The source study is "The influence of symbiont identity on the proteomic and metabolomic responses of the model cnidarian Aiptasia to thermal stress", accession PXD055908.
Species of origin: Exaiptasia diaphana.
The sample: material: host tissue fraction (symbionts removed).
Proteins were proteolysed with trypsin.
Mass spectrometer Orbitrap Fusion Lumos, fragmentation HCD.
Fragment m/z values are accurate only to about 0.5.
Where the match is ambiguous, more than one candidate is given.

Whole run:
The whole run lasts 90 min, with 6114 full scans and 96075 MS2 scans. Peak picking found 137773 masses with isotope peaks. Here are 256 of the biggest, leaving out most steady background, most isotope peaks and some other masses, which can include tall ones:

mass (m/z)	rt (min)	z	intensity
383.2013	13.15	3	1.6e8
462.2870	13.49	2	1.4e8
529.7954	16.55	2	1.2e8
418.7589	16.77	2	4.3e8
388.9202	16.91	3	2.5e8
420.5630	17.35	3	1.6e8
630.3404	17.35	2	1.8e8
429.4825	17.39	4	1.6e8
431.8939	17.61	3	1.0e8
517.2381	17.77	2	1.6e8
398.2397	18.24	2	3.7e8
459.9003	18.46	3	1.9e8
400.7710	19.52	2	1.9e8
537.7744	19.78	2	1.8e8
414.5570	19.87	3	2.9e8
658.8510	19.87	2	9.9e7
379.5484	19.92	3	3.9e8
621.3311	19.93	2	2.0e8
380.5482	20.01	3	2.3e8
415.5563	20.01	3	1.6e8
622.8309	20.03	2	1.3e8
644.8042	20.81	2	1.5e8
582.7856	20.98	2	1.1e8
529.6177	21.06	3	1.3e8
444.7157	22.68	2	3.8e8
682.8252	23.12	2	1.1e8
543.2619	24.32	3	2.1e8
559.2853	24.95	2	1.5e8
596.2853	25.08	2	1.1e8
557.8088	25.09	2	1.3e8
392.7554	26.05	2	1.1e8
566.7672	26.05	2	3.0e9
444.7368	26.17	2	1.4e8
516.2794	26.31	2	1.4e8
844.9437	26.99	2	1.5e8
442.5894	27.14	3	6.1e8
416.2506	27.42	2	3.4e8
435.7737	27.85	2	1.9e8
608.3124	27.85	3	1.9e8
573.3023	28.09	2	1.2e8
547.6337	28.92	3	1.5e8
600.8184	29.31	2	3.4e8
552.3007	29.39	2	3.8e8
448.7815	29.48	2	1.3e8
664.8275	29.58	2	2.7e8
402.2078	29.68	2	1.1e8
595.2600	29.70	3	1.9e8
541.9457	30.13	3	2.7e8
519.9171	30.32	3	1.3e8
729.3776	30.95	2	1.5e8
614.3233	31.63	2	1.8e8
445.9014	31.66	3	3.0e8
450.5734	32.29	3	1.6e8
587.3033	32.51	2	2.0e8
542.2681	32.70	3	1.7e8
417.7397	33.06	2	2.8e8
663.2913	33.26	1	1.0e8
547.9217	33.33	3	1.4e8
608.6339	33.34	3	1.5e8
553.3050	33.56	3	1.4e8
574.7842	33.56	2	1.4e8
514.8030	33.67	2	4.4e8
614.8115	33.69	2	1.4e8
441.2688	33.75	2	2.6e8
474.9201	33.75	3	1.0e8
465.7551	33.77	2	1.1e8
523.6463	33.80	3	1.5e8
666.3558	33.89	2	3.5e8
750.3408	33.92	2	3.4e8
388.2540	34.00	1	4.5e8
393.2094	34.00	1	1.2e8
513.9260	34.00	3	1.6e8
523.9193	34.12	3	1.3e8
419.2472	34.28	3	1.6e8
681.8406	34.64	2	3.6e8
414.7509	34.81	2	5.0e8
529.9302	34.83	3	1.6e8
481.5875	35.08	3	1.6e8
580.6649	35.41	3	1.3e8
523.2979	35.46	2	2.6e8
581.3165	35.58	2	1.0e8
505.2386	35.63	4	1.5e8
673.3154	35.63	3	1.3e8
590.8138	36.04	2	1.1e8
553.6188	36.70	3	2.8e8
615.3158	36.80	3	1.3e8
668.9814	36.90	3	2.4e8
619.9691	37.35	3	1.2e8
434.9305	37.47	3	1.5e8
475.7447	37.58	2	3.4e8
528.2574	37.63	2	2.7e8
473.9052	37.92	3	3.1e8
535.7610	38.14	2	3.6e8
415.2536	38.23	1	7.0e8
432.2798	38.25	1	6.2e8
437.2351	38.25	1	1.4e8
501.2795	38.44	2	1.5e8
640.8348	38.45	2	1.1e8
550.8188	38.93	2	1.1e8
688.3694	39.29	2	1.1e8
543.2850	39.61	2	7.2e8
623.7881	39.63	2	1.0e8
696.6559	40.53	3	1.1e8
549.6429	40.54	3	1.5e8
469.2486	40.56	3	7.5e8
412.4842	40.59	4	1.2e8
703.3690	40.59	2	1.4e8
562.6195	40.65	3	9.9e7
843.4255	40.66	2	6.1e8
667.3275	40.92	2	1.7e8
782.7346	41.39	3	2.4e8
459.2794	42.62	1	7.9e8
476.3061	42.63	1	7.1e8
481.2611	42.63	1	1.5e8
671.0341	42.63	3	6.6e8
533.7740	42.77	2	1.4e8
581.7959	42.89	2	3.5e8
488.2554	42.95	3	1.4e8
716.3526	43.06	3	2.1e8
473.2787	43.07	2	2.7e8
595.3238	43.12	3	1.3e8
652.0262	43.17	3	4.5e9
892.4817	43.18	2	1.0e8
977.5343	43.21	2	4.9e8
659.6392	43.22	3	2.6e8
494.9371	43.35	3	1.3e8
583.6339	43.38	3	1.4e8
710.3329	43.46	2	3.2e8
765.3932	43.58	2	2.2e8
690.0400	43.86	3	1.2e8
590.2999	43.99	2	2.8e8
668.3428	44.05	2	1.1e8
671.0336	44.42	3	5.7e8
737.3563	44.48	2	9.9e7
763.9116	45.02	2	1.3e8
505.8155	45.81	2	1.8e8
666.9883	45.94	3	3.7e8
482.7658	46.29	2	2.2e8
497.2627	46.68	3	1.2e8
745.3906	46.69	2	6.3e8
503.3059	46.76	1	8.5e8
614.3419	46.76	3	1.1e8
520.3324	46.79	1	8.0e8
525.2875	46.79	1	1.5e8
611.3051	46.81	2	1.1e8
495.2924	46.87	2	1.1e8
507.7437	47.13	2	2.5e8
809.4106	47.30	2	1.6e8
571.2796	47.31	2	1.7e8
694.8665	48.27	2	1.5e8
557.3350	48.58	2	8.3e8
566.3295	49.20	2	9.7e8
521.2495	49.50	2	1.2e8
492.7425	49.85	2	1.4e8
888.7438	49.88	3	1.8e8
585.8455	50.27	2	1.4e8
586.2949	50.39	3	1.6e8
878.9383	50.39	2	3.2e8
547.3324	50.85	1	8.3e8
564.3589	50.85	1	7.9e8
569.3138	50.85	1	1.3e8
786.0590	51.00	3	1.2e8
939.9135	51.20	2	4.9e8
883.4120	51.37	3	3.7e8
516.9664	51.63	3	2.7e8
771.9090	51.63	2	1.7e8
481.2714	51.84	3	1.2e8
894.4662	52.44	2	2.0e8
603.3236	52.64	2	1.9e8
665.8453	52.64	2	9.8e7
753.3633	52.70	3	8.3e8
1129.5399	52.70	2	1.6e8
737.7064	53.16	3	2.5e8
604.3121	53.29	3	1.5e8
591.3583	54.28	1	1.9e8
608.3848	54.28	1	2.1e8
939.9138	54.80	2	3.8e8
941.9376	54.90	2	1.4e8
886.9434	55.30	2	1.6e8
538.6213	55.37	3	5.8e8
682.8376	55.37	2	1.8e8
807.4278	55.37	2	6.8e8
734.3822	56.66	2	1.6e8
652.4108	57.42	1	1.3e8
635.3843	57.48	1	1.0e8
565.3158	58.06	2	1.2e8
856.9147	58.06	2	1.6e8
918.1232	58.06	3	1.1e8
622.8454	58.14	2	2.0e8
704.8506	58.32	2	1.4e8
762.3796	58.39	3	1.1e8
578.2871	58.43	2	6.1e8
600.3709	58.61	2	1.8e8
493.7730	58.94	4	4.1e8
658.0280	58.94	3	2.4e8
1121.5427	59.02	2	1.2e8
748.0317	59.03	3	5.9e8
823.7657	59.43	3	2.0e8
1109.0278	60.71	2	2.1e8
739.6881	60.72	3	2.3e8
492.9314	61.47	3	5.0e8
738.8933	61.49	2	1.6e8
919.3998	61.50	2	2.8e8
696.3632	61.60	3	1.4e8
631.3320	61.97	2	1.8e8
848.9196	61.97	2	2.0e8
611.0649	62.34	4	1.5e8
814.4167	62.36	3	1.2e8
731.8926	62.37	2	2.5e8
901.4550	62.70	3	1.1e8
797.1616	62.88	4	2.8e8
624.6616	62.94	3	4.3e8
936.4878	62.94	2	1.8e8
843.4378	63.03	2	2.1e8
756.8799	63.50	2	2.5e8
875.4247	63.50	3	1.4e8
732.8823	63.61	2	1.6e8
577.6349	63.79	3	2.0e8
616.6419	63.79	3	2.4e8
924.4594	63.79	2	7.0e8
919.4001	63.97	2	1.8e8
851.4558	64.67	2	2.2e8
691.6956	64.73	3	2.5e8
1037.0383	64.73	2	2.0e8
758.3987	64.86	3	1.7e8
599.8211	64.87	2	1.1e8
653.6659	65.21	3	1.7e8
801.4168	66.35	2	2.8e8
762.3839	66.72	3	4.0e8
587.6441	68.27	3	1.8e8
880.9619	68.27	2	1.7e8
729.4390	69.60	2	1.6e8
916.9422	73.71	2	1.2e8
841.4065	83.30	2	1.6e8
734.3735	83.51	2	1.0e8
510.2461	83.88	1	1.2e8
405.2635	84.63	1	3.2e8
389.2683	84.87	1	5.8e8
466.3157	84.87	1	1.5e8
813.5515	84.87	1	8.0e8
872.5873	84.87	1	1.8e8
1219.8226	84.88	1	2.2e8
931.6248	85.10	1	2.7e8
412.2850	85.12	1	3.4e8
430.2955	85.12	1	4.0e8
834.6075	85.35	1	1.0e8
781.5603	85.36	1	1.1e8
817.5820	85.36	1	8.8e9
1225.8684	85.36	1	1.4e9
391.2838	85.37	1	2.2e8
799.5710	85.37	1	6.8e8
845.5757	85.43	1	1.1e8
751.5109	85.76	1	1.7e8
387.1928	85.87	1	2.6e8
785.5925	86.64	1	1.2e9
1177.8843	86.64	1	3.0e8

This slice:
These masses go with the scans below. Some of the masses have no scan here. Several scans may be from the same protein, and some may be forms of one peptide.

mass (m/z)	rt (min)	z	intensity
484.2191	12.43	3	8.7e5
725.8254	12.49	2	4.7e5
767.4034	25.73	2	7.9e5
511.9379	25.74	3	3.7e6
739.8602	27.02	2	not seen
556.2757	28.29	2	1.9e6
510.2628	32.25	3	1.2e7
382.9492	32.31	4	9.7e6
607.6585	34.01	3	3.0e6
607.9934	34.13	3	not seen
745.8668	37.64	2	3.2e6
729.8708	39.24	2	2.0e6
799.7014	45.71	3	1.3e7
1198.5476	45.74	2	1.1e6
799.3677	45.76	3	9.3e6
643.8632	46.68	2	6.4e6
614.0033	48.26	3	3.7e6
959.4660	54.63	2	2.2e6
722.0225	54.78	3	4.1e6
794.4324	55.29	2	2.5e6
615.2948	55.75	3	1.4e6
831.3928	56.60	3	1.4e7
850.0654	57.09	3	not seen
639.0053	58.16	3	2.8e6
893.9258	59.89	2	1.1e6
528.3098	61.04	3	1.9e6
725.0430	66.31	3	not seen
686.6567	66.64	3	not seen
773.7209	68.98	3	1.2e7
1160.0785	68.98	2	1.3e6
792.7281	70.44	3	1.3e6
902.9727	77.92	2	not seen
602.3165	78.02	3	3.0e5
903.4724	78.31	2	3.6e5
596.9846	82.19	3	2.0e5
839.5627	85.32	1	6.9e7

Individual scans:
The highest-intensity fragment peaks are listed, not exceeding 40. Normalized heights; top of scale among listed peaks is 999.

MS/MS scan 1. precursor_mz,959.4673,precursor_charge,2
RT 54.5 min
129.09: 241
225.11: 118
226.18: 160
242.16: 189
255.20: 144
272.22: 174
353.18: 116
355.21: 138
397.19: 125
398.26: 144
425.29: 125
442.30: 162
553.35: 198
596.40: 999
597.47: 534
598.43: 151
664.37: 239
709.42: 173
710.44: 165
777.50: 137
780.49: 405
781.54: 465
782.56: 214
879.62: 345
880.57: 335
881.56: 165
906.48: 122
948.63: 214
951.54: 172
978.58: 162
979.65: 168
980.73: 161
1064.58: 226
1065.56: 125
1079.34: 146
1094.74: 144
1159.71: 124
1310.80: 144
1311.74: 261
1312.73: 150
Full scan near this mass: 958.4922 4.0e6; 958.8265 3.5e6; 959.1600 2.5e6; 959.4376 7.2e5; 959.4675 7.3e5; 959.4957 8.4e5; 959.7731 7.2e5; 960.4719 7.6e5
Ion assignments: 777.50: y7 | 906.48: y8 | 242.16: b2 | 129.09: y1-H2O | 225.11: b2-NH3
ID: IQGNDILEEEDSVISEK
P(correct): 60%
From: Fibronectin type-III domain-containing protein (A0A913X8C0), if the peptide is right

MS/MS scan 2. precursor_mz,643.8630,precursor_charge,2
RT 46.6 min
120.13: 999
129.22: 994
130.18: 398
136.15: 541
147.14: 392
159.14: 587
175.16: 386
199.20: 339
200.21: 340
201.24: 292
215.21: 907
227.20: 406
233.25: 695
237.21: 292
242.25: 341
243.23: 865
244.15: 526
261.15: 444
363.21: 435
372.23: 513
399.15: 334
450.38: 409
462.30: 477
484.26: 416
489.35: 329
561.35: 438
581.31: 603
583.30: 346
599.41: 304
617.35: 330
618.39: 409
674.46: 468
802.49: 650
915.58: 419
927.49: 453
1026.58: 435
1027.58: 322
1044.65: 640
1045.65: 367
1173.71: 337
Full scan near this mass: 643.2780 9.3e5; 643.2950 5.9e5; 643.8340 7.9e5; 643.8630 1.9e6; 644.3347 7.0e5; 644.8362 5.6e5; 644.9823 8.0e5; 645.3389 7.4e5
Ion assignments: 147.14: y1 | 363.21: y3 | 462.30: y4 | 561.35: y5 | 674.46: y6 | 802.49: y7 | 915.58: y8 | 1044.65: y9 | 1173.71: y10 | 243.23: b2 | 372.23: b3 | 129.22: y1-H2O | 215.21: a2 | 1045.65: y9 M+1
ID: IEELQLVVSEK
P(correct): 99%
From: 26S proteasome regulatory subunit 8 (A0A913Y964)

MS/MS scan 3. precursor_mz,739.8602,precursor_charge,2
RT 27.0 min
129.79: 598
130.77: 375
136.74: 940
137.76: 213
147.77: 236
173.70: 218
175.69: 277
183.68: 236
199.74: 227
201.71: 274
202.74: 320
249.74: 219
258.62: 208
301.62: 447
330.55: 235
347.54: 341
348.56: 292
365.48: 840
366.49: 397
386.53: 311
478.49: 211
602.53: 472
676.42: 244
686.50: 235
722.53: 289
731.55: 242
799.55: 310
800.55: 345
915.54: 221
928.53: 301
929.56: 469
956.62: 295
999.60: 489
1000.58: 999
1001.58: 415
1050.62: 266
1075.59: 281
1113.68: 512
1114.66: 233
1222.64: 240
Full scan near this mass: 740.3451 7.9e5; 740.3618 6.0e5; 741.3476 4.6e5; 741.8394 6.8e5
Ion assignments: 347.54: y6++ | 1050.62: y9 | 676.42: y6-H2O
ID: EAEVNQNYELAAK
P(correct): 50%
From: C2 domain-containing protein (A0A913X448), if the peptide is right

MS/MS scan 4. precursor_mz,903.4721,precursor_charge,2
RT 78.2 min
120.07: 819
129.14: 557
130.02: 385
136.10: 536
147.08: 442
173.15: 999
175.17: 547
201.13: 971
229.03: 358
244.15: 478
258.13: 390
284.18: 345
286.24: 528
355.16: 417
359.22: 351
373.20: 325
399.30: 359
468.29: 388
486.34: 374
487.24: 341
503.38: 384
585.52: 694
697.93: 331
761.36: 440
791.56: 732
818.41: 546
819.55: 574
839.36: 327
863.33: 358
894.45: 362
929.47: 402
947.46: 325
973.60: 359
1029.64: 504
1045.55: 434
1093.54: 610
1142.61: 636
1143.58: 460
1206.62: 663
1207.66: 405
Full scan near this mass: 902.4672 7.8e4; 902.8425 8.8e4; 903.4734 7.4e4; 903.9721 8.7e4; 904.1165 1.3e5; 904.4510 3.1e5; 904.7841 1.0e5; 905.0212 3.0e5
Ion assignments: 147.08: y1 | 503.38: y4 | 818.41: y7 | 1093.54: y9 | 1206.62: y10 | 201.13: b2 | 486.34: b5 | 129.14: y1-H2O | 468.29: b5-H2O | 173.15: a2 | 286.24: a3 | 1207.66: y10 M+1
ID: SIIDGILM[+15.9949]QSLDDLQK with an M+1 precursor
P(correct): 90%
From: Tektin (A0A913Y4G8)

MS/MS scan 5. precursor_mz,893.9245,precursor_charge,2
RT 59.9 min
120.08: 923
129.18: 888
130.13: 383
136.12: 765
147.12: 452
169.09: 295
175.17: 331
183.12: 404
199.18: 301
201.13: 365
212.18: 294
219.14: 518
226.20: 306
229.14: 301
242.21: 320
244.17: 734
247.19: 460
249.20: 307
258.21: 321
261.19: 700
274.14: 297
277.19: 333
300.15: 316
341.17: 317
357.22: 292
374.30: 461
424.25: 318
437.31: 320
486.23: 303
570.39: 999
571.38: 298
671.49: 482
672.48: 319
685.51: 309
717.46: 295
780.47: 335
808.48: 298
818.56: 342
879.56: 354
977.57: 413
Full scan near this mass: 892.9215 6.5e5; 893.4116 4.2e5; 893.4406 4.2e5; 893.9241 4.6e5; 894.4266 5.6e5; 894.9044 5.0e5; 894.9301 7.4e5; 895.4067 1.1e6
Ion assignments: 147.12: y1 | 261.19: y2 | 374.30: y3 | 570.39: y5 | 671.49: y6 | 818.56: y7 | 247.19: b2 | 129.18: y1-H2O | 357.22: y3-NH3 | 229.14: b2-H2O | 219.14: a2 | 120.08: F immonium | 571.38: y5 M+1
ID: VFEGNC[+57.0215]DFFTPVINK
P(correct): 95%
From: Metalloendopeptidase (A0A913Y6L3)

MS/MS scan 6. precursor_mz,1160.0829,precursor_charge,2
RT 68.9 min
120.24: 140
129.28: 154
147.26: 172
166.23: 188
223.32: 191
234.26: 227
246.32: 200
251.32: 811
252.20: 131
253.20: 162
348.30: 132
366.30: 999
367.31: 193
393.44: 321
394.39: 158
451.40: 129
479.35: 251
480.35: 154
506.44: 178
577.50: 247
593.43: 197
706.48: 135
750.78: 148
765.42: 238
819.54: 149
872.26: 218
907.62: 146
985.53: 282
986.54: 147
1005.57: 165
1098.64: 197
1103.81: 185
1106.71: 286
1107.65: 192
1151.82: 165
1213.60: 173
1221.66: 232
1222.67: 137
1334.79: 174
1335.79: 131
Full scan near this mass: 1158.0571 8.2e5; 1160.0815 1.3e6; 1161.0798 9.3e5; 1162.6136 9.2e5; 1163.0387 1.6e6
Ion assignments: 147.26: y1 | 246.32: y2 | 393.44: y3 | 506.44: y4 | 577.50: y5 | 706.48: y6 | 819.54: y7 | 1005.57: y9 | 1106.71: y10 | 1221.66: y11 | 1334.79: y12 | 1103.81: y20++ | 251.32: b2 | 366.30: b3 | 479.35: b4 | 593.43: b5 | 765.42: b7 | 985.53: b9 | 1098.64: b10 | 1213.60: b11 | 907.62: b17++ | 129.28: y1-H2O | 234.26: b2-NH3 | 348.30: b3-H2O | 223.32: a2 | 451.40: a4 | 120.24: F immonium | 367.31: b3 M+1 | 986.54: b9 M+1 | 1107.65: y10 M+1 | 1222.67: y11 M+1 | 1335.79: y12 M+1
ID: LHDINGDGYLDTGELEALFVK
P(correct): 99%
From: EF-hand domain-containing protein (A0A913XQG4)

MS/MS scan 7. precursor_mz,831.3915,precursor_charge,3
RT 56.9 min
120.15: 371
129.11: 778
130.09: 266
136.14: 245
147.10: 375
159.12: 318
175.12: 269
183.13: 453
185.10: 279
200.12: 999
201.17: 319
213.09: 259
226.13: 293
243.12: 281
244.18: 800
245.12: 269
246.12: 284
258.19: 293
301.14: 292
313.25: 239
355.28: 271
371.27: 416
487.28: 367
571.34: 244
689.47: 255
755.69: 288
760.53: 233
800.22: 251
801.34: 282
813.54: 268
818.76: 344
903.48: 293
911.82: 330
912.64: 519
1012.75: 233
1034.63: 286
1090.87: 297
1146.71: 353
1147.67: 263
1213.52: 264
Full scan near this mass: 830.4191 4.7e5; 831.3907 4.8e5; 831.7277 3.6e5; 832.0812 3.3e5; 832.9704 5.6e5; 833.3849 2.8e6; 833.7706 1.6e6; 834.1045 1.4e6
Ion assignments: 147.10: y1 | 244.18: y2 | 818.76: y14++ | 911.82: y15++ | 1146.71: y19++ | 200.12: b2 | 313.25: b3 | 801.34: b14++ | 129.11: y1-H2O | 226.13: y2-H2O | 355.28: y3-H2O | 183.13: b2-NH3 | 120.15: F immonium | 159.12: W immonium
ID: AQLEQVWEESDGLDKNEFEPK with an M+1 precursor
P(correct): 90%
From: EF-hand domain-containing protein (A0A913XQG4)

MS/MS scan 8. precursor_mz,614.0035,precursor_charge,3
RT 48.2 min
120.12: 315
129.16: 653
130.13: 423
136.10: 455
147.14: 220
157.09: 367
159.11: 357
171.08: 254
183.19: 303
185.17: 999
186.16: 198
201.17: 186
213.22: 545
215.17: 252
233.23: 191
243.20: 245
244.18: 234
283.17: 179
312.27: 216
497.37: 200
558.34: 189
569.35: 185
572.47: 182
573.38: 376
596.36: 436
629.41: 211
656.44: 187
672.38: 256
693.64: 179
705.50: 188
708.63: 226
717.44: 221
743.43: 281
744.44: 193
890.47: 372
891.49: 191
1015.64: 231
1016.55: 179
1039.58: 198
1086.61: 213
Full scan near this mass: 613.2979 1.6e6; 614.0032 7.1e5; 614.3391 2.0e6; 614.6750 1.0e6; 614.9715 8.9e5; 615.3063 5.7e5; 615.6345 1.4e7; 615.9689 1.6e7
Ion assignments: 147.14: y1 | 569.35: y5 | 743.43: y7 | 890.47: y8 | 1086.61: y10 | 572.47: y11++ | 629.41: y12++ | 708.63: y14++ | 213.22: b2 | 312.27: b3 | 129.16: y1-H2O | 243.20: y2-NH3 | 185.17: a2 | 120.12: F immonium | 891.49: y8 M+1
ID: VIVLSANGPVFSSGHDLK
P(correct): 99%
From: Enoyl-CoA hydratase domain-containing protein 3, mitochondrial (A0A913WWY8)

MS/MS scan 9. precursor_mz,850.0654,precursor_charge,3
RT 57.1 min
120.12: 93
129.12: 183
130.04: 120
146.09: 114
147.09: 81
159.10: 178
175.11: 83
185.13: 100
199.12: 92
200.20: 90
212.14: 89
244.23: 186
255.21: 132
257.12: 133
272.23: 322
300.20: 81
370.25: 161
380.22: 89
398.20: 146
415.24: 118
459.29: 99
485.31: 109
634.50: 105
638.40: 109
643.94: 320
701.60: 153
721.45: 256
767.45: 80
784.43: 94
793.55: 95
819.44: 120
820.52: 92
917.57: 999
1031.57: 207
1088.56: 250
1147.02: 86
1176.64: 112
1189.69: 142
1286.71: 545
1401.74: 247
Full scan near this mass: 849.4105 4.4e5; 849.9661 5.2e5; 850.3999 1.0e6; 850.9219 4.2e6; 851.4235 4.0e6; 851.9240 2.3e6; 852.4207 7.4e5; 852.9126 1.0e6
Ion assignments: 244.23: y2 | 1176.64: y10 | 1147.02: y19++ | 129.12: b1 | 257.12: b2 | 370.25: b3 | 1088.56: b18++ | 120.12: F immonium | 159.10: W immonium
ID: [+57.0215]-AQLEQVWEESDGLDKNEFEPK
P(correct): 35%
From: EF-hand domain-containing protein (A0A913XQG4), if the peptide is right

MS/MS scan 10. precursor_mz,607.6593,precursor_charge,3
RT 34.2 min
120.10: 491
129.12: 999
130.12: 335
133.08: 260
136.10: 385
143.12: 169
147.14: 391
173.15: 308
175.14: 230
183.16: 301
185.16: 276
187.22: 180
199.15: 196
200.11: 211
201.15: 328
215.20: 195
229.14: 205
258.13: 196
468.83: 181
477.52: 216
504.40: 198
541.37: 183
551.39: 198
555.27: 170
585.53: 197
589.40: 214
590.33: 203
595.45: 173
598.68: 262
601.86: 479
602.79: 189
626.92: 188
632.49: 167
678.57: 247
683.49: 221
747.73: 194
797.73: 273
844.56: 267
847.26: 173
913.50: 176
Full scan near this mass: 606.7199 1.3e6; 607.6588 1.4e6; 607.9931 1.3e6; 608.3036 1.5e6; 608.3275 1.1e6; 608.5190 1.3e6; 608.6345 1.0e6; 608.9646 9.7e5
Ion assignments: 147.14: y1 | 626.92: y10++ | 683.49: y11++ | 747.73: y12++ | 797.73: y13++ | 847.26: y14++ | 585.53: b10++ | 129.12: y1-H2O | 258.13: y2-NH3 | 551.39: b5-H2O | 200.11: a2 | 541.37: a5 | 601.86: parent-H2O+++ | 136.10: Y immonium
ID: QVVEILEKDDDYVKK
P(correct): 99%
From: EF-hand domain-containing protein (A0A913XQG4)

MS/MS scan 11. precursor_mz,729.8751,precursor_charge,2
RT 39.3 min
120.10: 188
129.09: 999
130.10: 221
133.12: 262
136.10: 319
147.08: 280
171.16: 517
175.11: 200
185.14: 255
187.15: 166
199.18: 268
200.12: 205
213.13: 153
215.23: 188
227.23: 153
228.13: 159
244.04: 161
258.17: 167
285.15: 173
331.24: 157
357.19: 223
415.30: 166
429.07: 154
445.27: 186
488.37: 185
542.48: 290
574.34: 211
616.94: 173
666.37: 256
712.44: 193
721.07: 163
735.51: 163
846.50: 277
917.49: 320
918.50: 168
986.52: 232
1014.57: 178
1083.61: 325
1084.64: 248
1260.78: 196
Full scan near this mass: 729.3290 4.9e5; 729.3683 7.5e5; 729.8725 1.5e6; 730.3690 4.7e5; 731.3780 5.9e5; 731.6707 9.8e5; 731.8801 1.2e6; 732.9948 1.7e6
Ion assignments: 147.08: y1 | 331.24: y3 | 445.27: y4 | 574.34: y5 | 846.50: y8 | 917.49: y9 | 1260.78: y12 | 199.18: b2 | 1014.57: b10 | 129.09: y1-H2O | 171.16: a2 | 986.52: a10 | 721.07: parent-H2O++ | 918.50: y9 M+1
ID: VVDDLASNAENIAK
P(correct): 99%
From: L-fucose kinase (A0A913YE08)

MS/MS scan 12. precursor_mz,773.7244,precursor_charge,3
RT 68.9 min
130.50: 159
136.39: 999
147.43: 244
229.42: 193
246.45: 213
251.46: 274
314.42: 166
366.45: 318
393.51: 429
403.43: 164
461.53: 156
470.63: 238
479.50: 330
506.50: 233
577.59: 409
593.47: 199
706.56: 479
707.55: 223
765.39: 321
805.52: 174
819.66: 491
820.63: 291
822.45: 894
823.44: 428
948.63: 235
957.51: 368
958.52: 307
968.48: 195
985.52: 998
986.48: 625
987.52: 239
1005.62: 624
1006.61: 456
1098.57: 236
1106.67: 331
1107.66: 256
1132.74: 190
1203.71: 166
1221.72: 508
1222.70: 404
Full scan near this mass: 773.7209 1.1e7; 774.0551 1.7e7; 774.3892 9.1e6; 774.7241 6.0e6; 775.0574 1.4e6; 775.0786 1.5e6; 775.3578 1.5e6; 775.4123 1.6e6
Same neutral mass as scan 6, in a different charge state and at about the same time. Recurring here: that scan's y3, y4, y5, y6, y7, y9, y10 and y11.
Ion assignments: 147.43: y1 | 246.45: y2 | 393.51: y3 | 506.50: y4 | 577.59: y5 | 706.56: y6 | 819.66: y7 | 948.63: y8 | 1005.62: y9 | 1106.67: y10 | 1221.72: y11 | 251.46: b2 | 366.45: b3 | 479.50: b4 | 593.47: b5 | 765.39: b7 | 822.45: b8 | 985.52: b9 | 1098.57: b10 | 229.42: y2-NH3 | 1203.71: y11-H2O | 461.53: b4-H2O | 805.52: b8-NH3 | 136.39: Y immonium | 707.55: y6 M+1 | 820.63: y7 M+1 | 823.44: b8 M+1 | 986.48: b9 M+1 | 1006.61: y9 M+1 | 1107.66: y10 M+1 | 1222.70: y11 M+1
ID: LHDINGDGYLDTGELEALFVK
P(correct): 99%
From: EF-hand domain-containing protein (A0A913XQG4)

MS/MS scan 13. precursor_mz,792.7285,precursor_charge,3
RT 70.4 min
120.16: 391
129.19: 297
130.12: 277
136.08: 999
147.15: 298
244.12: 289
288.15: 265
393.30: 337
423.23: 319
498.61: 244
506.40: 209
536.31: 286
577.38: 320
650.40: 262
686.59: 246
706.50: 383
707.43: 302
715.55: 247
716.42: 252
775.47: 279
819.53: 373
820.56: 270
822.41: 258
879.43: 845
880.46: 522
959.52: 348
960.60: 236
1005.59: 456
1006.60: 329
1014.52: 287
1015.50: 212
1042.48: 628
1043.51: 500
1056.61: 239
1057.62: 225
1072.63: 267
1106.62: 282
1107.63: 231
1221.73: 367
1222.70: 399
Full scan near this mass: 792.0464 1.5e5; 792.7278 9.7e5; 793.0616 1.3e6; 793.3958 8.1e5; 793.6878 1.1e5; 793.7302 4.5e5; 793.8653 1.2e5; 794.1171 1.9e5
Ion assignments: 147.15: y1 | 393.30: y3 | 506.40: y4 | 577.38: y5 | 706.50: y6 | 819.53: y7 | 1005.59: y9 | 1106.62: y10 | 1221.73: y11 | 423.23: b3 | 536.31: b4 | 650.40: b5 | 822.41: b7 | 879.43: b8 | 1042.48: b9 | 686.59: b12++ | 129.19: y1-H2O | 1014.52: a9 | 120.16: F immonium | 136.08: Y immonium | 880.46: b8 M+1 | 1006.60: y9 M+1 | 1043.51: b9 M+1 | 1107.63: y10 M+1
ID: LH[+57.0215]DINGDGYLDTGELEALFVK
P(correct): 40%
Alternative assignments: [+57.0215]-LHDINGDGYLDTGELEALFVK (confidence 30%)
From: EF-hand domain-containing protein (A0A913XQG4), if the peptide is right

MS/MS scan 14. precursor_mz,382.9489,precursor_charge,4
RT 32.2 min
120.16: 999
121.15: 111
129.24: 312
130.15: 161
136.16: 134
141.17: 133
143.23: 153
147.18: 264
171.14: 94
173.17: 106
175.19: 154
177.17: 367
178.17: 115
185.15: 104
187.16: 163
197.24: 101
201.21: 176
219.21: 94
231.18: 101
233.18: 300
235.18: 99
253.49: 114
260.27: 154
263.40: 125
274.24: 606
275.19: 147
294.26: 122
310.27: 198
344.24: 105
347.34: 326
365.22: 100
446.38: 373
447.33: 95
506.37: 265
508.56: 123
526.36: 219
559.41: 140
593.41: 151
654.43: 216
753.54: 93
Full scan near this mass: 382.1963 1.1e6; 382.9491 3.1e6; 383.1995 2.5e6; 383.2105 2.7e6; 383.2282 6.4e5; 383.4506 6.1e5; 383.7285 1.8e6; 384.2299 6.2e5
Ion assignments: 175.19: y1 | 274.24: y2 | 526.36: y4 | 654.43: y5 | 753.54: y6 | 508.56: y8++ | 171.14: b2 | 143.23: a2 | 120.16: F immonium
ID: VADDLDFVKHDVR
P(correct): 99%
From: EF-hand domain-containing protein (A0A913XQG4)

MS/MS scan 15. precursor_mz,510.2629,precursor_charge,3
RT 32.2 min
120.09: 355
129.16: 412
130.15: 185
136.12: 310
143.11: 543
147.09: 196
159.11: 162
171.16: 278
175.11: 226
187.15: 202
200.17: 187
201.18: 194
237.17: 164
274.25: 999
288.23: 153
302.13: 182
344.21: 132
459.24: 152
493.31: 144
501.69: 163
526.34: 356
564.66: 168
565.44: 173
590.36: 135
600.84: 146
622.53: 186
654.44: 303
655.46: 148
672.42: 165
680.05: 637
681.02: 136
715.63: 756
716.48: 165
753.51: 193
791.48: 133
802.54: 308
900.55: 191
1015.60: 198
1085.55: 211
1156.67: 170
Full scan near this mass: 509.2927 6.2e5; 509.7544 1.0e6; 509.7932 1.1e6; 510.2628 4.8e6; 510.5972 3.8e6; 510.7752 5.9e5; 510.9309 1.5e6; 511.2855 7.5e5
The same neutral mass as scan 14, in a different charge state and at about the same time. Recurring here: that scan's b2, y1, y2, y4, y5 and y6.
Ion assignments: 175.11: y1 | 274.25: y2 | 526.34: y4 | 654.44: y5 | 753.51: y6 | 900.55: y7 | 1015.60: y8 | 622.53: y10++ | 680.05: y11++ | 715.63: y12++ | 171.16: b2 | 201.18: b4++ | 493.31: b9-H2O++ | 143.11: a2 | 120.09: F immonium | 655.46: y5 M+1
ID: VADDLDFVKHDVR
P(correct): 99%
From: EF-hand domain-containing protein (A0A913XQG4)

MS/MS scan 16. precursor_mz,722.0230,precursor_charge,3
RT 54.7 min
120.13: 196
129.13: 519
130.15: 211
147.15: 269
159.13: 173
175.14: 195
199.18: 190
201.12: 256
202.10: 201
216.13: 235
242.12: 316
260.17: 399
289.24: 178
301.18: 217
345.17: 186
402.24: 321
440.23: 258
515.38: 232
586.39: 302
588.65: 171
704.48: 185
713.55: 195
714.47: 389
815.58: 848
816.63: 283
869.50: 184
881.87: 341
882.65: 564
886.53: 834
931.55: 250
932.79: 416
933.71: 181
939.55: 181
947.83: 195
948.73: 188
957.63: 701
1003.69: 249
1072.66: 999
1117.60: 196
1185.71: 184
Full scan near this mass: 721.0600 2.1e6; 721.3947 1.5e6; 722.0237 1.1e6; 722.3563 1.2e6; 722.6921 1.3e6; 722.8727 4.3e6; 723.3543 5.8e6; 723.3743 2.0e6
Ion assignments: 147.15: y1 | 260.17: y2 | 704.48: y11++ | 881.87: y14++ | 588.65: y14+++ | 932.79: y15++ | 301.18: b3 | 402.24: b4 | 129.13: y1-H2O | 242.12: y2-H2O | 120.13: F immonium | 159.13: W immonium
ID: NSVTPEEWEEFSNKNLLK
P(correct): 90%
From: Tektin (A0A913Y4G8)

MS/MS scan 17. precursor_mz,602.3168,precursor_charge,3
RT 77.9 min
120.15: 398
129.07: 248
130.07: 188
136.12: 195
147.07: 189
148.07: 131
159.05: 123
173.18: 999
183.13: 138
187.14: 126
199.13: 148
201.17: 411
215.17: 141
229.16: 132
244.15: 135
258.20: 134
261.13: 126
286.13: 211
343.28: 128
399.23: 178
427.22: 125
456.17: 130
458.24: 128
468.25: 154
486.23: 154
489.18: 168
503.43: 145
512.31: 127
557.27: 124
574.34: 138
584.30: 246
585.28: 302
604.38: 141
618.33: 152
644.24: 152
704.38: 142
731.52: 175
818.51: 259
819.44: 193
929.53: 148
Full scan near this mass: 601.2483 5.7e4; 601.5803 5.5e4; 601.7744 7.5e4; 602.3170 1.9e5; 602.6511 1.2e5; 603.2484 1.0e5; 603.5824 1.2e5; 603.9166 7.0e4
Ion assignments: 147.07: y1 | 503.43: y4 | 618.33: y5 | 731.52: y6 | 818.51: y7 | 201.17: b2 | 486.23: b5 | 258.20: y2-NH3 | 183.13: b2-H2O | 468.25: b5-H2O | 585.28: b11-H2O++ | 173.18: a2 | 286.13: a3
ID: SIIDGILM[+15.9949]QSLDDLQK
P(correct): 90%
From: Tektin (A0A913Y4G8)

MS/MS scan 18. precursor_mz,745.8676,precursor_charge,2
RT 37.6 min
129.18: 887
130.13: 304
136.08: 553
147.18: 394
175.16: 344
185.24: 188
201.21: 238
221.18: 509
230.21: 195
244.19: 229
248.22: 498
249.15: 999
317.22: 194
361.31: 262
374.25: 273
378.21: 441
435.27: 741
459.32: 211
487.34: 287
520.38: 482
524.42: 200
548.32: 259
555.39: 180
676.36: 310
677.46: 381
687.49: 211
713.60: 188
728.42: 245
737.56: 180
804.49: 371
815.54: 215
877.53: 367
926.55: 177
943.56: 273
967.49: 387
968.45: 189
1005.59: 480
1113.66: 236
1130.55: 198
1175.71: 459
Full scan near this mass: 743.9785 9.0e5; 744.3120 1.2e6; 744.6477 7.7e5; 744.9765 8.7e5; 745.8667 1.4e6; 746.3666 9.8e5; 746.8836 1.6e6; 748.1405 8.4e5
Ion assignments: 147.18: y1 | 248.22: y2 | 361.31: y3 | 524.42: y4 | 687.49: y5 | 815.54: y6 | 943.56: y7 | 1113.66: y9 | 249.15: b2 | 378.21: b3 | 435.27: b4 | 548.32: b5 | 676.36: b6 | 804.49: b7 | 967.49: b8 | 1130.55: b9 | 129.18: y1-H2O | 230.21: y2-H2O | 926.55: y7-NH3 | 221.18: a2 | 136.08: Y immonium | 968.45: b8 M+1
ID: [-17.0265]-QHEGIQQYYITK
P(correct): 99%
From: 26S proteasome regulatory subunit 8 (A0A913Y964)

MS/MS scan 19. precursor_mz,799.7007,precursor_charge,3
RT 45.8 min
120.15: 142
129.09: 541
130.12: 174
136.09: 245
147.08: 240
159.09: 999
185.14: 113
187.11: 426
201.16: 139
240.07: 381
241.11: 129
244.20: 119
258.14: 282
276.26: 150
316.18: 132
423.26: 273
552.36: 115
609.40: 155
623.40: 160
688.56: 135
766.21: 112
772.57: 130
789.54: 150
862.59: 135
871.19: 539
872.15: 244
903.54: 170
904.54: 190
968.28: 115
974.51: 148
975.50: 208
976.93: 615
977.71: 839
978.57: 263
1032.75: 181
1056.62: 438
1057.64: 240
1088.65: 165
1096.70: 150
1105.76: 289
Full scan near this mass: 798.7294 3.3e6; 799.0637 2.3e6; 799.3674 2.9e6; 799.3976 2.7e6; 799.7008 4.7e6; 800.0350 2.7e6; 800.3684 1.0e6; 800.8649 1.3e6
Ion assignments: 147.08: y1 | 276.26: y2 | 423.26: y3 | 552.36: y4 | 623.40: y5 | 871.19: y14++ | 976.93: y16++ | 1105.76: y18++ | 187.11: b2 | 316.18: b3 | 129.09: y1-H2O | 258.14: y2-H2O | 1096.70: y18-H2O++ | 159.09: a2 | 766.21: b13++ or b7-H2O | 120.15: F immonium | 136.09: Y immonium
ID: SVEQPDQRPYTDDELAEFEK with an M+1 precursor
P(correct): 99%
From: EF-hand domain-containing protein (A0A913XQG4)

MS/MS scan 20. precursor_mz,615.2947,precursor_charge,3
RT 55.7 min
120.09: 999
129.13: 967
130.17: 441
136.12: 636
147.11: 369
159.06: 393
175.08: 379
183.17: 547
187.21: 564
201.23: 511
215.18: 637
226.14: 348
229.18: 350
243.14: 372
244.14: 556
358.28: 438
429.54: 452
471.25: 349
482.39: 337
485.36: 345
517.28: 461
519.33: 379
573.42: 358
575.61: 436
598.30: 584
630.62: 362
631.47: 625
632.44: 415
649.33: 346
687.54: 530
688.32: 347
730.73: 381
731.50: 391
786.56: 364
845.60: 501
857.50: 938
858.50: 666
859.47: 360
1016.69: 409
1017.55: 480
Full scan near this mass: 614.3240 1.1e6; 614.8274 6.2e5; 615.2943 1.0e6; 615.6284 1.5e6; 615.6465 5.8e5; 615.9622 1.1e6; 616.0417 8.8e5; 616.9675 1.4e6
Ion assignments: 147.11: y1 | 631.47: y5 | 857.50: y7 | 429.54: y7++ | 1017.55: y8 | 573.42: y9++ | 687.54: y11++ | 243.14: b2 | 358.28: b3 | 471.25: b4 | 129.13: y1-H2O | 215.18: a2 | 136.12: Y immonium | 858.50: y7 M+1
ID: C[+39.9949]VDLLDKC[+57.0215]PEYAHLK
P(correct): 75%
From: Metalloendopeptidase (A0A913Y6L3), if the peptide is right

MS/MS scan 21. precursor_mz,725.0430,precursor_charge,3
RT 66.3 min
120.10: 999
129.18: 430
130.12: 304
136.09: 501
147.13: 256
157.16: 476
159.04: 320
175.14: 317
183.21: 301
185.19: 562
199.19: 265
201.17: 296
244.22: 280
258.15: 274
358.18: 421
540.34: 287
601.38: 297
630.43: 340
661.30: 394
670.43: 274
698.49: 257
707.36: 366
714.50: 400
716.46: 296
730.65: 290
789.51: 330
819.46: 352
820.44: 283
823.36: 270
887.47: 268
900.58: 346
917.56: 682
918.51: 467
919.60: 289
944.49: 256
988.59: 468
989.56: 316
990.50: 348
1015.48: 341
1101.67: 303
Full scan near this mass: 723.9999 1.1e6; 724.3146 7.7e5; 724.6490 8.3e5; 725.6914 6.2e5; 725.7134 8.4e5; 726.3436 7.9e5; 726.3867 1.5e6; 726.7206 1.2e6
Ion assignments: 175.14: y1 | 661.30: y5 | 789.51: y6 | 917.56: y7 | 988.59: y8 | 1101.67: y9 | 185.19: b2 | 601.38: b6 | 714.50: b7 | 157.16: y1-H2O or a2 | 918.51: y7 M+1 | 989.56: y8 M+1
ID: ALADTELPLM[+15.9949]IAQQC[+57.0215]LVNR with an M+1 precursor
P(correct): 98%
From: Tektin (A0A913Y4G8)

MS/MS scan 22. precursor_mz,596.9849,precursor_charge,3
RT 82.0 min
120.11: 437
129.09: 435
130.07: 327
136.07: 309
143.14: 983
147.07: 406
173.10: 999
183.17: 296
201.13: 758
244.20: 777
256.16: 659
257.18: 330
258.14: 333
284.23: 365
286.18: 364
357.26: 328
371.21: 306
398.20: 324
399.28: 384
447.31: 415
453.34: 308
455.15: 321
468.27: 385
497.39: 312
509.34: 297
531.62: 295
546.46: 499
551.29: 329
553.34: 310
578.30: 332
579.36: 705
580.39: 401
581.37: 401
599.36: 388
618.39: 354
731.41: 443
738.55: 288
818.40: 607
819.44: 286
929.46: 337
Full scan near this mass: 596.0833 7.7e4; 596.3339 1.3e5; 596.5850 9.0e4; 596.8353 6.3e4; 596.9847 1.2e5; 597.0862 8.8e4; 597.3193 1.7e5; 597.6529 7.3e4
Against scan 17, this peptide measures about 16.00 Da lighter. Recurring here: that scan's b2, y1, y5, y6 and y7.
Ion assignments: 147.07: y1 | 618.39: y5 | 731.41: y6 | 818.40: y7 | 738.55: y13++ | 201.13: b2 | 599.36: b6 | 129.09: y1-H2O | 183.17: b2-H2O | 468.27: b5-H2O | 173.10: a2 | 286.18: a3 | 819.44: y7 M+1
ID: SIIDGILMQSLDDLQK
P(correct): 90%
From: Tektin (A0A913Y4G8)

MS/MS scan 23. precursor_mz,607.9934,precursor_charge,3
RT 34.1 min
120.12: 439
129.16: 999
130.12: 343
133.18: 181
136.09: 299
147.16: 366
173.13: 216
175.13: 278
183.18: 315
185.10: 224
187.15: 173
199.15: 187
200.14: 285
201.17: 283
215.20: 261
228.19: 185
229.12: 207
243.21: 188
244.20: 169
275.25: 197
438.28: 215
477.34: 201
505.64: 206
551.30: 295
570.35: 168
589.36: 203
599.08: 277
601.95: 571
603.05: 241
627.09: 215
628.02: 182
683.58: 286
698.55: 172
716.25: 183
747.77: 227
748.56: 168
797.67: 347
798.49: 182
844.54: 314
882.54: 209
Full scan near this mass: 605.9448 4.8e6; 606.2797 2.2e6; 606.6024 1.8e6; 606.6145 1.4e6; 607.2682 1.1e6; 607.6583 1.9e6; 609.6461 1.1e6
Ion assignments: 147.16: y1 | 275.25: y2 | 882.54: y7 | 505.64: y8++ | 570.35: y9++ | 627.09: y10++ | 683.58: y11++ | 747.77: y12++ | 797.67: y13++ | 228.19: b2 | 129.16: y1-H2O | 438.28: b4-H2O | 551.30: b5-H2O | 200.14: a2 | 601.95: parent-H2O+++ | 136.09: Y immonium
ID: QVVEILEKDDDYVKK with an M+1 precursor
P(correct): 99%
From: EF-hand domain-containing protein (A0A913XQG4)

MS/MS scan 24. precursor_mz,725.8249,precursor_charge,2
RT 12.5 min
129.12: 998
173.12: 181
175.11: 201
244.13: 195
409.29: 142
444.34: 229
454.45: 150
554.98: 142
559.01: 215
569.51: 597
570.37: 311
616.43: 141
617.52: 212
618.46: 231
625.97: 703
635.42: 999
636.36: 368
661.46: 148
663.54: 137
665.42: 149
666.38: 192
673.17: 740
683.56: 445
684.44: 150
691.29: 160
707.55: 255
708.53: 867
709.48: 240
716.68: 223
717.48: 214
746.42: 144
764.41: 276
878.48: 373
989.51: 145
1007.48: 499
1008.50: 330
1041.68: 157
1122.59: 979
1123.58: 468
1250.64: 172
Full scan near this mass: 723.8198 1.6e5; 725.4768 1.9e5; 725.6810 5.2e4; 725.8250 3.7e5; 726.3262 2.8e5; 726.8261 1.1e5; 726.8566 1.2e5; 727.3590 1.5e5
Ion assignments: 175.11: y1 | 409.29: y3 | 635.42: y5 | 764.41: y6 | 878.48: y7 | 1007.48: y8 | 1122.59: y9 | 1250.64: y10 | 625.97: y10++ | 444.34: b4 | 618.46: y5-NH3 | 746.42: y6-H2O | 989.51: y8-H2O | 173.12: a2 | 716.68: parent-H2O++ | 636.36: y5 M+1 | 1008.50: y8 M+1 | 1123.58: y9 M+1
ID: AEKDENEPEYAR
P(correct): 99%
From: EF-hand domain-containing protein (A0A913XQG4)

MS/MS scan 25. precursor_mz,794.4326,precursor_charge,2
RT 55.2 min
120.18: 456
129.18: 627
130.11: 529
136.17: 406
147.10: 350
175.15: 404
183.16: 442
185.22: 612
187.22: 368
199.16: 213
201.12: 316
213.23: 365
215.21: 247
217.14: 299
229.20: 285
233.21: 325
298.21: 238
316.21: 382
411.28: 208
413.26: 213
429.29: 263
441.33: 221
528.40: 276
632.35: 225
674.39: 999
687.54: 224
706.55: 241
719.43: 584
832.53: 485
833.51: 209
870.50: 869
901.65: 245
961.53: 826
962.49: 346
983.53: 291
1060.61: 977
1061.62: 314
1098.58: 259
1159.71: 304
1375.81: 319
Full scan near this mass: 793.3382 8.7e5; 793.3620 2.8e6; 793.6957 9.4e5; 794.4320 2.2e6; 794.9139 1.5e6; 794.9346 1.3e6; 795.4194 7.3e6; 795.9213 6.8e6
Ion assignments: 175.15: y1 | 632.35: y5 | 719.43: y6 | 832.53: y7 | 961.53: y8 | 1060.61: y9 | 1159.71: y10 | 1375.81: y12 | 213.23: b2 | 429.29: b4 | 528.40: b5 | 411.28: b4-H2O | 185.22: a2 | 833.51: y7 M+1 | 962.49: y8 M+1 | 1061.62: y9 M+1
ID: LVSEVVEISTNIER
P(correct): 99%
From: Tektin (A0A913Y4G8)

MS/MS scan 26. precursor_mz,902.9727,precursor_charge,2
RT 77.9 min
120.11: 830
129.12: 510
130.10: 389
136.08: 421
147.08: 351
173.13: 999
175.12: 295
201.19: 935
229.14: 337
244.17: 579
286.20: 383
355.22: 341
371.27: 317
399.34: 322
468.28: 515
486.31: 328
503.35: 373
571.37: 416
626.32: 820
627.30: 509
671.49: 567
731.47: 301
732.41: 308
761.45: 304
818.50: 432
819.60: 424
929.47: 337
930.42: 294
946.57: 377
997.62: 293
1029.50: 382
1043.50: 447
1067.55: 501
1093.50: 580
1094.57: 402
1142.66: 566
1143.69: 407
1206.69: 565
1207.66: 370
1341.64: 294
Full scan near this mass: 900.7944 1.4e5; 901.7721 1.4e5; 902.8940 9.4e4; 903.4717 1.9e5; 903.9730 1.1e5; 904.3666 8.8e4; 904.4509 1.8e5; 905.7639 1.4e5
Same neutral mass as scan 17, in a different charge state and at about the same time. Shared peaks include scan 17's b2, b5, y1, y4, y6 and y7.
Ion assignments: 147.08: y1 | 503.35: y4 | 731.47: y6 | 818.50: y7 | 946.57: y8 | 1093.50: y9 | 1206.69: y10 | 201.19: b2 | 486.31: b5 | 129.12: y1-H2O | 468.28: b5-H2O | 173.13: a2 | 286.20: a3 | 571.37: a6 | 1094.57: y9 M+1 | 1207.66: y10 M+1
ID: SIIDGILM[+15.9949]QSLDDLQK
P(correct): 99%
From: Tektin (A0A913Y4G8)

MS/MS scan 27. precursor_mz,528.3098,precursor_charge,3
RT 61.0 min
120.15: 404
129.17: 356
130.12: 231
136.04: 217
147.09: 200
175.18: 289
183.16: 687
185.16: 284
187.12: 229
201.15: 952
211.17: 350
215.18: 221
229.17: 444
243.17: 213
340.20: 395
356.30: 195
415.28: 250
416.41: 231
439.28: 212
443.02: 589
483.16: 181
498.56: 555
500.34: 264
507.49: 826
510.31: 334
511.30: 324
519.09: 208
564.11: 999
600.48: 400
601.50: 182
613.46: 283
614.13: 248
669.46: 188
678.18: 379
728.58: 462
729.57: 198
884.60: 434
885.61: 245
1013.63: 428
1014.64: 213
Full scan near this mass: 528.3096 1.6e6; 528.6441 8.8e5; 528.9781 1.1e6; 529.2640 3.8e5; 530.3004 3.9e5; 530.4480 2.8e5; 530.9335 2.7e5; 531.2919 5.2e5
Ion assignments: 175.18: y1 | 600.48: y5 | 728.58: y6 | 884.60: y8 | 443.02: y8++ | 1013.63: y9 | 507.49: y9++ | 564.11: y10++ | 613.46: y11++ | 678.18: y12++ | 229.17: b2 | 211.17: b2-H2O | 340.20: b3-H2O | 439.28: b4-H2O | 519.09: b10-H2O++ | 201.15: a2 | 601.50: y5 M+1 | 729.57: y6 M+1 | 885.61: y8 M+1 | 1014.64: y9 M+1
ID: EVEVIEGVQALLKR
P(correct): 99%
From: Tektin (A0A913Y4G8)

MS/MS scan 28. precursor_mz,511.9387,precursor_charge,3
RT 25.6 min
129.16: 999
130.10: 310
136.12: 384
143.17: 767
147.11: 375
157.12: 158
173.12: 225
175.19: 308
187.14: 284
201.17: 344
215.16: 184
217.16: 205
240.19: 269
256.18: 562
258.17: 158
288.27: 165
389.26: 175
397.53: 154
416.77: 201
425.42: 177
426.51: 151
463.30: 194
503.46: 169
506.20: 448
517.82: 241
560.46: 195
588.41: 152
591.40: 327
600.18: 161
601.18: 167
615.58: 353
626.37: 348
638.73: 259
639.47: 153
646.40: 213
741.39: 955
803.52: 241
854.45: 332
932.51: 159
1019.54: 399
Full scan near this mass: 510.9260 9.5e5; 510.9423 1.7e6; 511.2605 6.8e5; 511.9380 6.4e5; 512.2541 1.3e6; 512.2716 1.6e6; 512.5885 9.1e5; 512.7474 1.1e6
Ion assignments: 147.11: y1 | 389.26: y3 | 591.40: y5 | 416.77: y7++ | 517.82: y9++ | 638.73: y11++ | 258.17: b2 | 129.16: y1-H2O | 240.19: b2-H2O | 506.20: parent-H2O+++
ID: EKIESDLKSDLEK
P(correct): 90%
From: Tetraspanin (A0A913YVM5)

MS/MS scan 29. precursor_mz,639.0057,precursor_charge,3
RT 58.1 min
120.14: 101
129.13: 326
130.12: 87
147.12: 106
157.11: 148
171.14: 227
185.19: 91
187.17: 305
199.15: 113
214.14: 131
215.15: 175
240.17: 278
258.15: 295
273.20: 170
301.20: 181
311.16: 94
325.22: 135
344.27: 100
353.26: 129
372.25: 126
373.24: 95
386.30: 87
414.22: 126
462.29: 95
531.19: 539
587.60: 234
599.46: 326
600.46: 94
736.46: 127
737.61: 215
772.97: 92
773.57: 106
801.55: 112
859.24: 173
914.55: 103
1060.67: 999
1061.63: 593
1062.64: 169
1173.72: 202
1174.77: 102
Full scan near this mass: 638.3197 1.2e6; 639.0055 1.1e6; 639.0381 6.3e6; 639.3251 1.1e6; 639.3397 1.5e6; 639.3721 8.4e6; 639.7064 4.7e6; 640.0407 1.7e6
Ion assignments: 147.12: y1 | 801.55: y7 | 311.16: y8+++ | 737.61: y13++ | 859.24: y15++ | 199.15: b2 | 129.13: y1-H2O | 344.27: y3-NH3 | 171.14: a2 | 414.22: a4 or y11-H2O+++
ID: VVNEESLVDEVNKVVDK
P(correct): 90%
From: Enoyl-CoA hydratase domain-containing protein 3, mitochondrial (A0A913WWY8)

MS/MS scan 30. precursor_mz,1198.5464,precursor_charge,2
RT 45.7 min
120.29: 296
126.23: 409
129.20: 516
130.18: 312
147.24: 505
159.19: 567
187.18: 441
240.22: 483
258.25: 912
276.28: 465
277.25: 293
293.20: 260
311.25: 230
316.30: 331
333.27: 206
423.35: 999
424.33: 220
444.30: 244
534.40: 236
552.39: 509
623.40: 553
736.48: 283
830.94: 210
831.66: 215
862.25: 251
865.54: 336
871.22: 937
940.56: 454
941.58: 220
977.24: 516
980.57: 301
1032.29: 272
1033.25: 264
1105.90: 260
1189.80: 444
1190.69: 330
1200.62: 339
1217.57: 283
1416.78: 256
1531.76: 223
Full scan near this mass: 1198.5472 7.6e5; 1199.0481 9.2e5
Ion assignments: 147.24: y1 | 276.28: y2 | 423.35: y3 | 552.39: y4 | 623.40: y5 | 736.48: y6 | 865.54: y7 | 980.57: y8 | 871.22: y14++ | 977.24: y16++ | 1105.90: y18++ | 187.18: b2 | 316.30: b3 | 444.30: b4 | 940.56: b8 | 1200.62: b10 | 1416.78: b12 | 1531.76: b13 | 830.94: b14++ | 129.20: y1-H2O | 258.25: y2-H2O | 534.40: y4-H2O | 862.25: y14-H2O++ | 1032.29: y17-H2O++ | 159.19: a2 | 1189.80: parent-H2O++ | 120.29: F immonium | 424.33: y3 M+1 | 941.58: b8 M+1
ID: SVEQPDQRPYTDDELAEFEK
P(correct): 99%
From: EF-hand domain-containing protein (A0A913XQG4)

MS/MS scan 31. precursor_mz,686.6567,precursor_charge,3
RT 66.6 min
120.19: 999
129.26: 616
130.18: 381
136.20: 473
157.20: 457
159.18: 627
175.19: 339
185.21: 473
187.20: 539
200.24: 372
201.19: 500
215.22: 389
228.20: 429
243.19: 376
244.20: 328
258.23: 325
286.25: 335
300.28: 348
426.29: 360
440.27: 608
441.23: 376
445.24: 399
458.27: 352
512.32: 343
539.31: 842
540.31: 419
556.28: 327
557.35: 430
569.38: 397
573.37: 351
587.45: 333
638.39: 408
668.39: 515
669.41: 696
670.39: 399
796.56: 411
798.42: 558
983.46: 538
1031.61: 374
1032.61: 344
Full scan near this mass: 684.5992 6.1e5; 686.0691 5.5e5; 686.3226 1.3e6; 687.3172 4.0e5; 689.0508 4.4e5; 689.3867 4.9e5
Ion assignments: 175.19: y1 | 539.31: y4 | 638.39: y5 | 798.42: y6 | 983.46: y8 | 185.21: b2 | 557.35: b6 | 228.20: a3 | 157.20: a2 or y1-H2O | 120.19: F immonium | 136.20: Y immonium | 159.18: W immonium
ID: ALAEGDLAWFGQC[+57.0215]VSNYR with an M+1 precursor
P(correct): 90%
From: L-fucose kinase (A0A913YE08)

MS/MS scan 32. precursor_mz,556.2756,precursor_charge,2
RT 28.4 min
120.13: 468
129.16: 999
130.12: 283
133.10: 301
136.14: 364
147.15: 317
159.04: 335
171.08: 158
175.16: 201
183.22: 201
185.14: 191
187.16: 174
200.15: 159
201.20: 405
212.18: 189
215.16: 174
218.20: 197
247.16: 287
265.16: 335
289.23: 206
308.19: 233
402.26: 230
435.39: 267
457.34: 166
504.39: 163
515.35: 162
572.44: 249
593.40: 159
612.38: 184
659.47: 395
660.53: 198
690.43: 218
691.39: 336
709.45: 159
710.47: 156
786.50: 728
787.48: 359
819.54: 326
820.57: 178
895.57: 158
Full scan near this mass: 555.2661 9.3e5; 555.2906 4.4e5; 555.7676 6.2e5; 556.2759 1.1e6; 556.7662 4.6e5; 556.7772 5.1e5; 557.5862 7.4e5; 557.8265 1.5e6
Ion assignments: 147.15: y1 | 218.20: y2 | 289.23: y3 | 402.26: y4 | 515.35: y5 | 572.44: y6 | 659.47: y7 | 819.54: y8 | 129.16: y1-H2O | 200.15: y2-H2O | 201.20: y2-NH3 | 265.16: a2 | 136.14: Y immonium | 660.53: y7 M+1 | 820.57: y8 M+1
ID: EYC[+57.0215]SGILAAK
P(correct): 99%
From: Tetraspanin (A0A913YVM5)

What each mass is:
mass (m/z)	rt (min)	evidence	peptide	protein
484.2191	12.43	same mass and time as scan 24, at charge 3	AEKDENEPEYAR	EF-hand domain-containing protein (A0A913XQG4)
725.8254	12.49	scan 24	AEKDENEPEYAR	EF-hand domain-containing protein (A0A913XQG4)
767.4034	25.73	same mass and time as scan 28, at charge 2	EKIESDLKSDLEK	Tetraspanin (A0A913YVM5)
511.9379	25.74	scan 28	EKIESDLKSDLEK	Tetraspanin (A0A913YVM5)
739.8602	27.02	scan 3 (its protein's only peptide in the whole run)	EAEVNQNYELAAK (uncertain)	C2 domain-containing protein (A0A913X448), if the peptide is right (rests on one peptide)
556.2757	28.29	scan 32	EYC[+57.0215]SGILAAK	Tetraspanin (A0A913YVM5)
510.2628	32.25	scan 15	VADDLDFVKHDVR	EF-hand domain-containing protein (A0A913XQG4)
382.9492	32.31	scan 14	VADDLDFVKHDVR	EF-hand domain-containing protein (A0A913XQG4)
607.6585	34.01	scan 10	QVVEILEKDDDYVKK	EF-hand domain-containing protein (A0A913XQG4)
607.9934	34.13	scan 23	QVVEILEKDDDYVKK with an M+1 precursor	EF-hand domain-containing protein (A0A913XQG4)
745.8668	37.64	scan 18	[-17.0265]-QHEGIQQYYITK	26S proteasome regulatory subunit 8 (A0A913Y964)
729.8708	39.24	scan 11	VVDDLASNAENIAK	L-fucose kinase (A0A913YE08)
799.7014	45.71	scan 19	SVEQPDQRPYTDDELAEFEK with an M+1 precursor	EF-hand domain-containing protein (A0A913XQG4)
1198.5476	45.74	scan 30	SVEQPDQRPYTDDELAEFEK	EF-hand domain-containing protein (A0A913XQG4)
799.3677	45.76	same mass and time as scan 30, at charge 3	SVEQPDQRPYTDDELAEFEK	EF-hand domain-containing protein (A0A913XQG4)
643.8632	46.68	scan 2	IEELQLVVSEK	26S proteasome regulatory subunit 8 (A0A913Y964)
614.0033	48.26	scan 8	VIVLSANGPVFSSGHDLK	Enoyl-CoA hydratase domain-containing protein 3, mitochondrial (A0A913WWY8)
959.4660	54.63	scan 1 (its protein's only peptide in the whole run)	IQGNDILEEEDSVISEK (uncertain)	Fibronectin type-III domain-containing protein (A0A913X8C0), if the peptide is right (rests on one peptide)
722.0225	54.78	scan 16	NSVTPEEWEEFSNKNLLK	Tektin (A0A913Y4G8)
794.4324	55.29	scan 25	LVSEVVEISTNIER	Tektin (A0A913Y4G8)
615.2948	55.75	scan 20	C[+39.9949]VDLLDKC[+57.0215]PEYAHLK (uncertain)	Metalloendopeptidase (A0A913Y6L3), if the peptide is right
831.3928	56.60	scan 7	AQLEQVWEESDGLDKNEFEPK with an M+1 precursor	EF-hand domain-containing protein (A0A913XQG4)
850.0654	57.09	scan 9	[+57.0215]-AQLEQVWEESDGLDKNEFEPK (only a guess)	EF-hand domain-containing protein (A0A913XQG4), if the peptide is right
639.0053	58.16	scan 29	VVNEESLVDEVNKVVDK	Enoyl-CoA hydratase domain-containing protein 3, mitochondrial (A0A913WWY8)
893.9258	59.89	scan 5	VFEGNC[+57.0215]DFFTPVINK	Metalloendopeptidase (A0A913Y6L3)
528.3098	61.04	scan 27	EVEVIEGVQALLKR	Tektin (A0A913Y4G8)
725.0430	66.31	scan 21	ALADTELPLM[+15.9949]IAQQC[+57.0215]LVNR with an M+1 precursor	Tektin (A0A913Y4G8)
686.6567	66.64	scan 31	ALAEGDLAWFGQC[+57.0215]VSNYR with an M+1 precursor	L-fucose kinase (A0A913YE08)
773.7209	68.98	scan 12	LHDINGDGYLDTGELEALFVK	EF-hand domain-containing protein (A0A913XQG4)
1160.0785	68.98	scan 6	LHDINGDGYLDTGELEALFVK	EF-hand domain-containing protein (A0A913XQG4)
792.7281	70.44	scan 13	LH[+57.0215]DINGDGYLDTGELEALFVK (only a guess)	EF-hand domain-containing protein (A0A913XQG4), if the peptide is right
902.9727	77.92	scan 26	SIIDGILM[+15.9949]QSLDDLQK	Tektin (A0A913Y4G8)
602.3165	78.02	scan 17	SIIDGILM[+15.9949]QSLDDLQK	Tektin (A0A913Y4G8)
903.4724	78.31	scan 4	SIIDGILM[+15.9949]QSLDDLQK with an M+1 precursor	Tektin (A0A913Y4G8)
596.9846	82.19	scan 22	SIIDGILMQSLDDLQK	Tektin (A0A913Y4G8)
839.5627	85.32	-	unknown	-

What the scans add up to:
- Scans 2 and 18: 2 peptides of 26S proteasome regulatory subunit 8 (A0A913Y964). These scans cover residues 34-56 of its 424 residues.
- Scans 4, 16, 17, 21, 22, 25, 26 and 27: 5 peptides of Tektin (A0A913Y4G8). These scans cover residues 101-119, 139-152, 210-227, 240-255 and 337-350 of its 402 residues.
- Scans 6, 7, 10, 12, 14, 15, 19, 23, 24 and 30: 6 peptides of EF-hand domain-containing protein (A0A913XQG4). These scans cover residues 32-43, 47-61, 75-87, 211-231, 236-256 and 319-338 of its 380 residues. Scans 9 and 13 may belong here too.
- Scans 8 and 29: 2 peptides of Enoyl-CoA hydratase domain-containing protein 3, mitochondrial (A0A913WWY8). These scans cover residues 75-92 and 205-221 of its 287 residues.
- Scans 11 and 31: 2 peptides of L-fucose kinase (A0A913YE08). These scans cover residues 1002-1033 of its 1117 residues.
- Scans 28 and 32: 2 peptides of Tetraspanin (A0A913YVM5). These scans cover residues 108-120 and 171-180 of its 232 residues.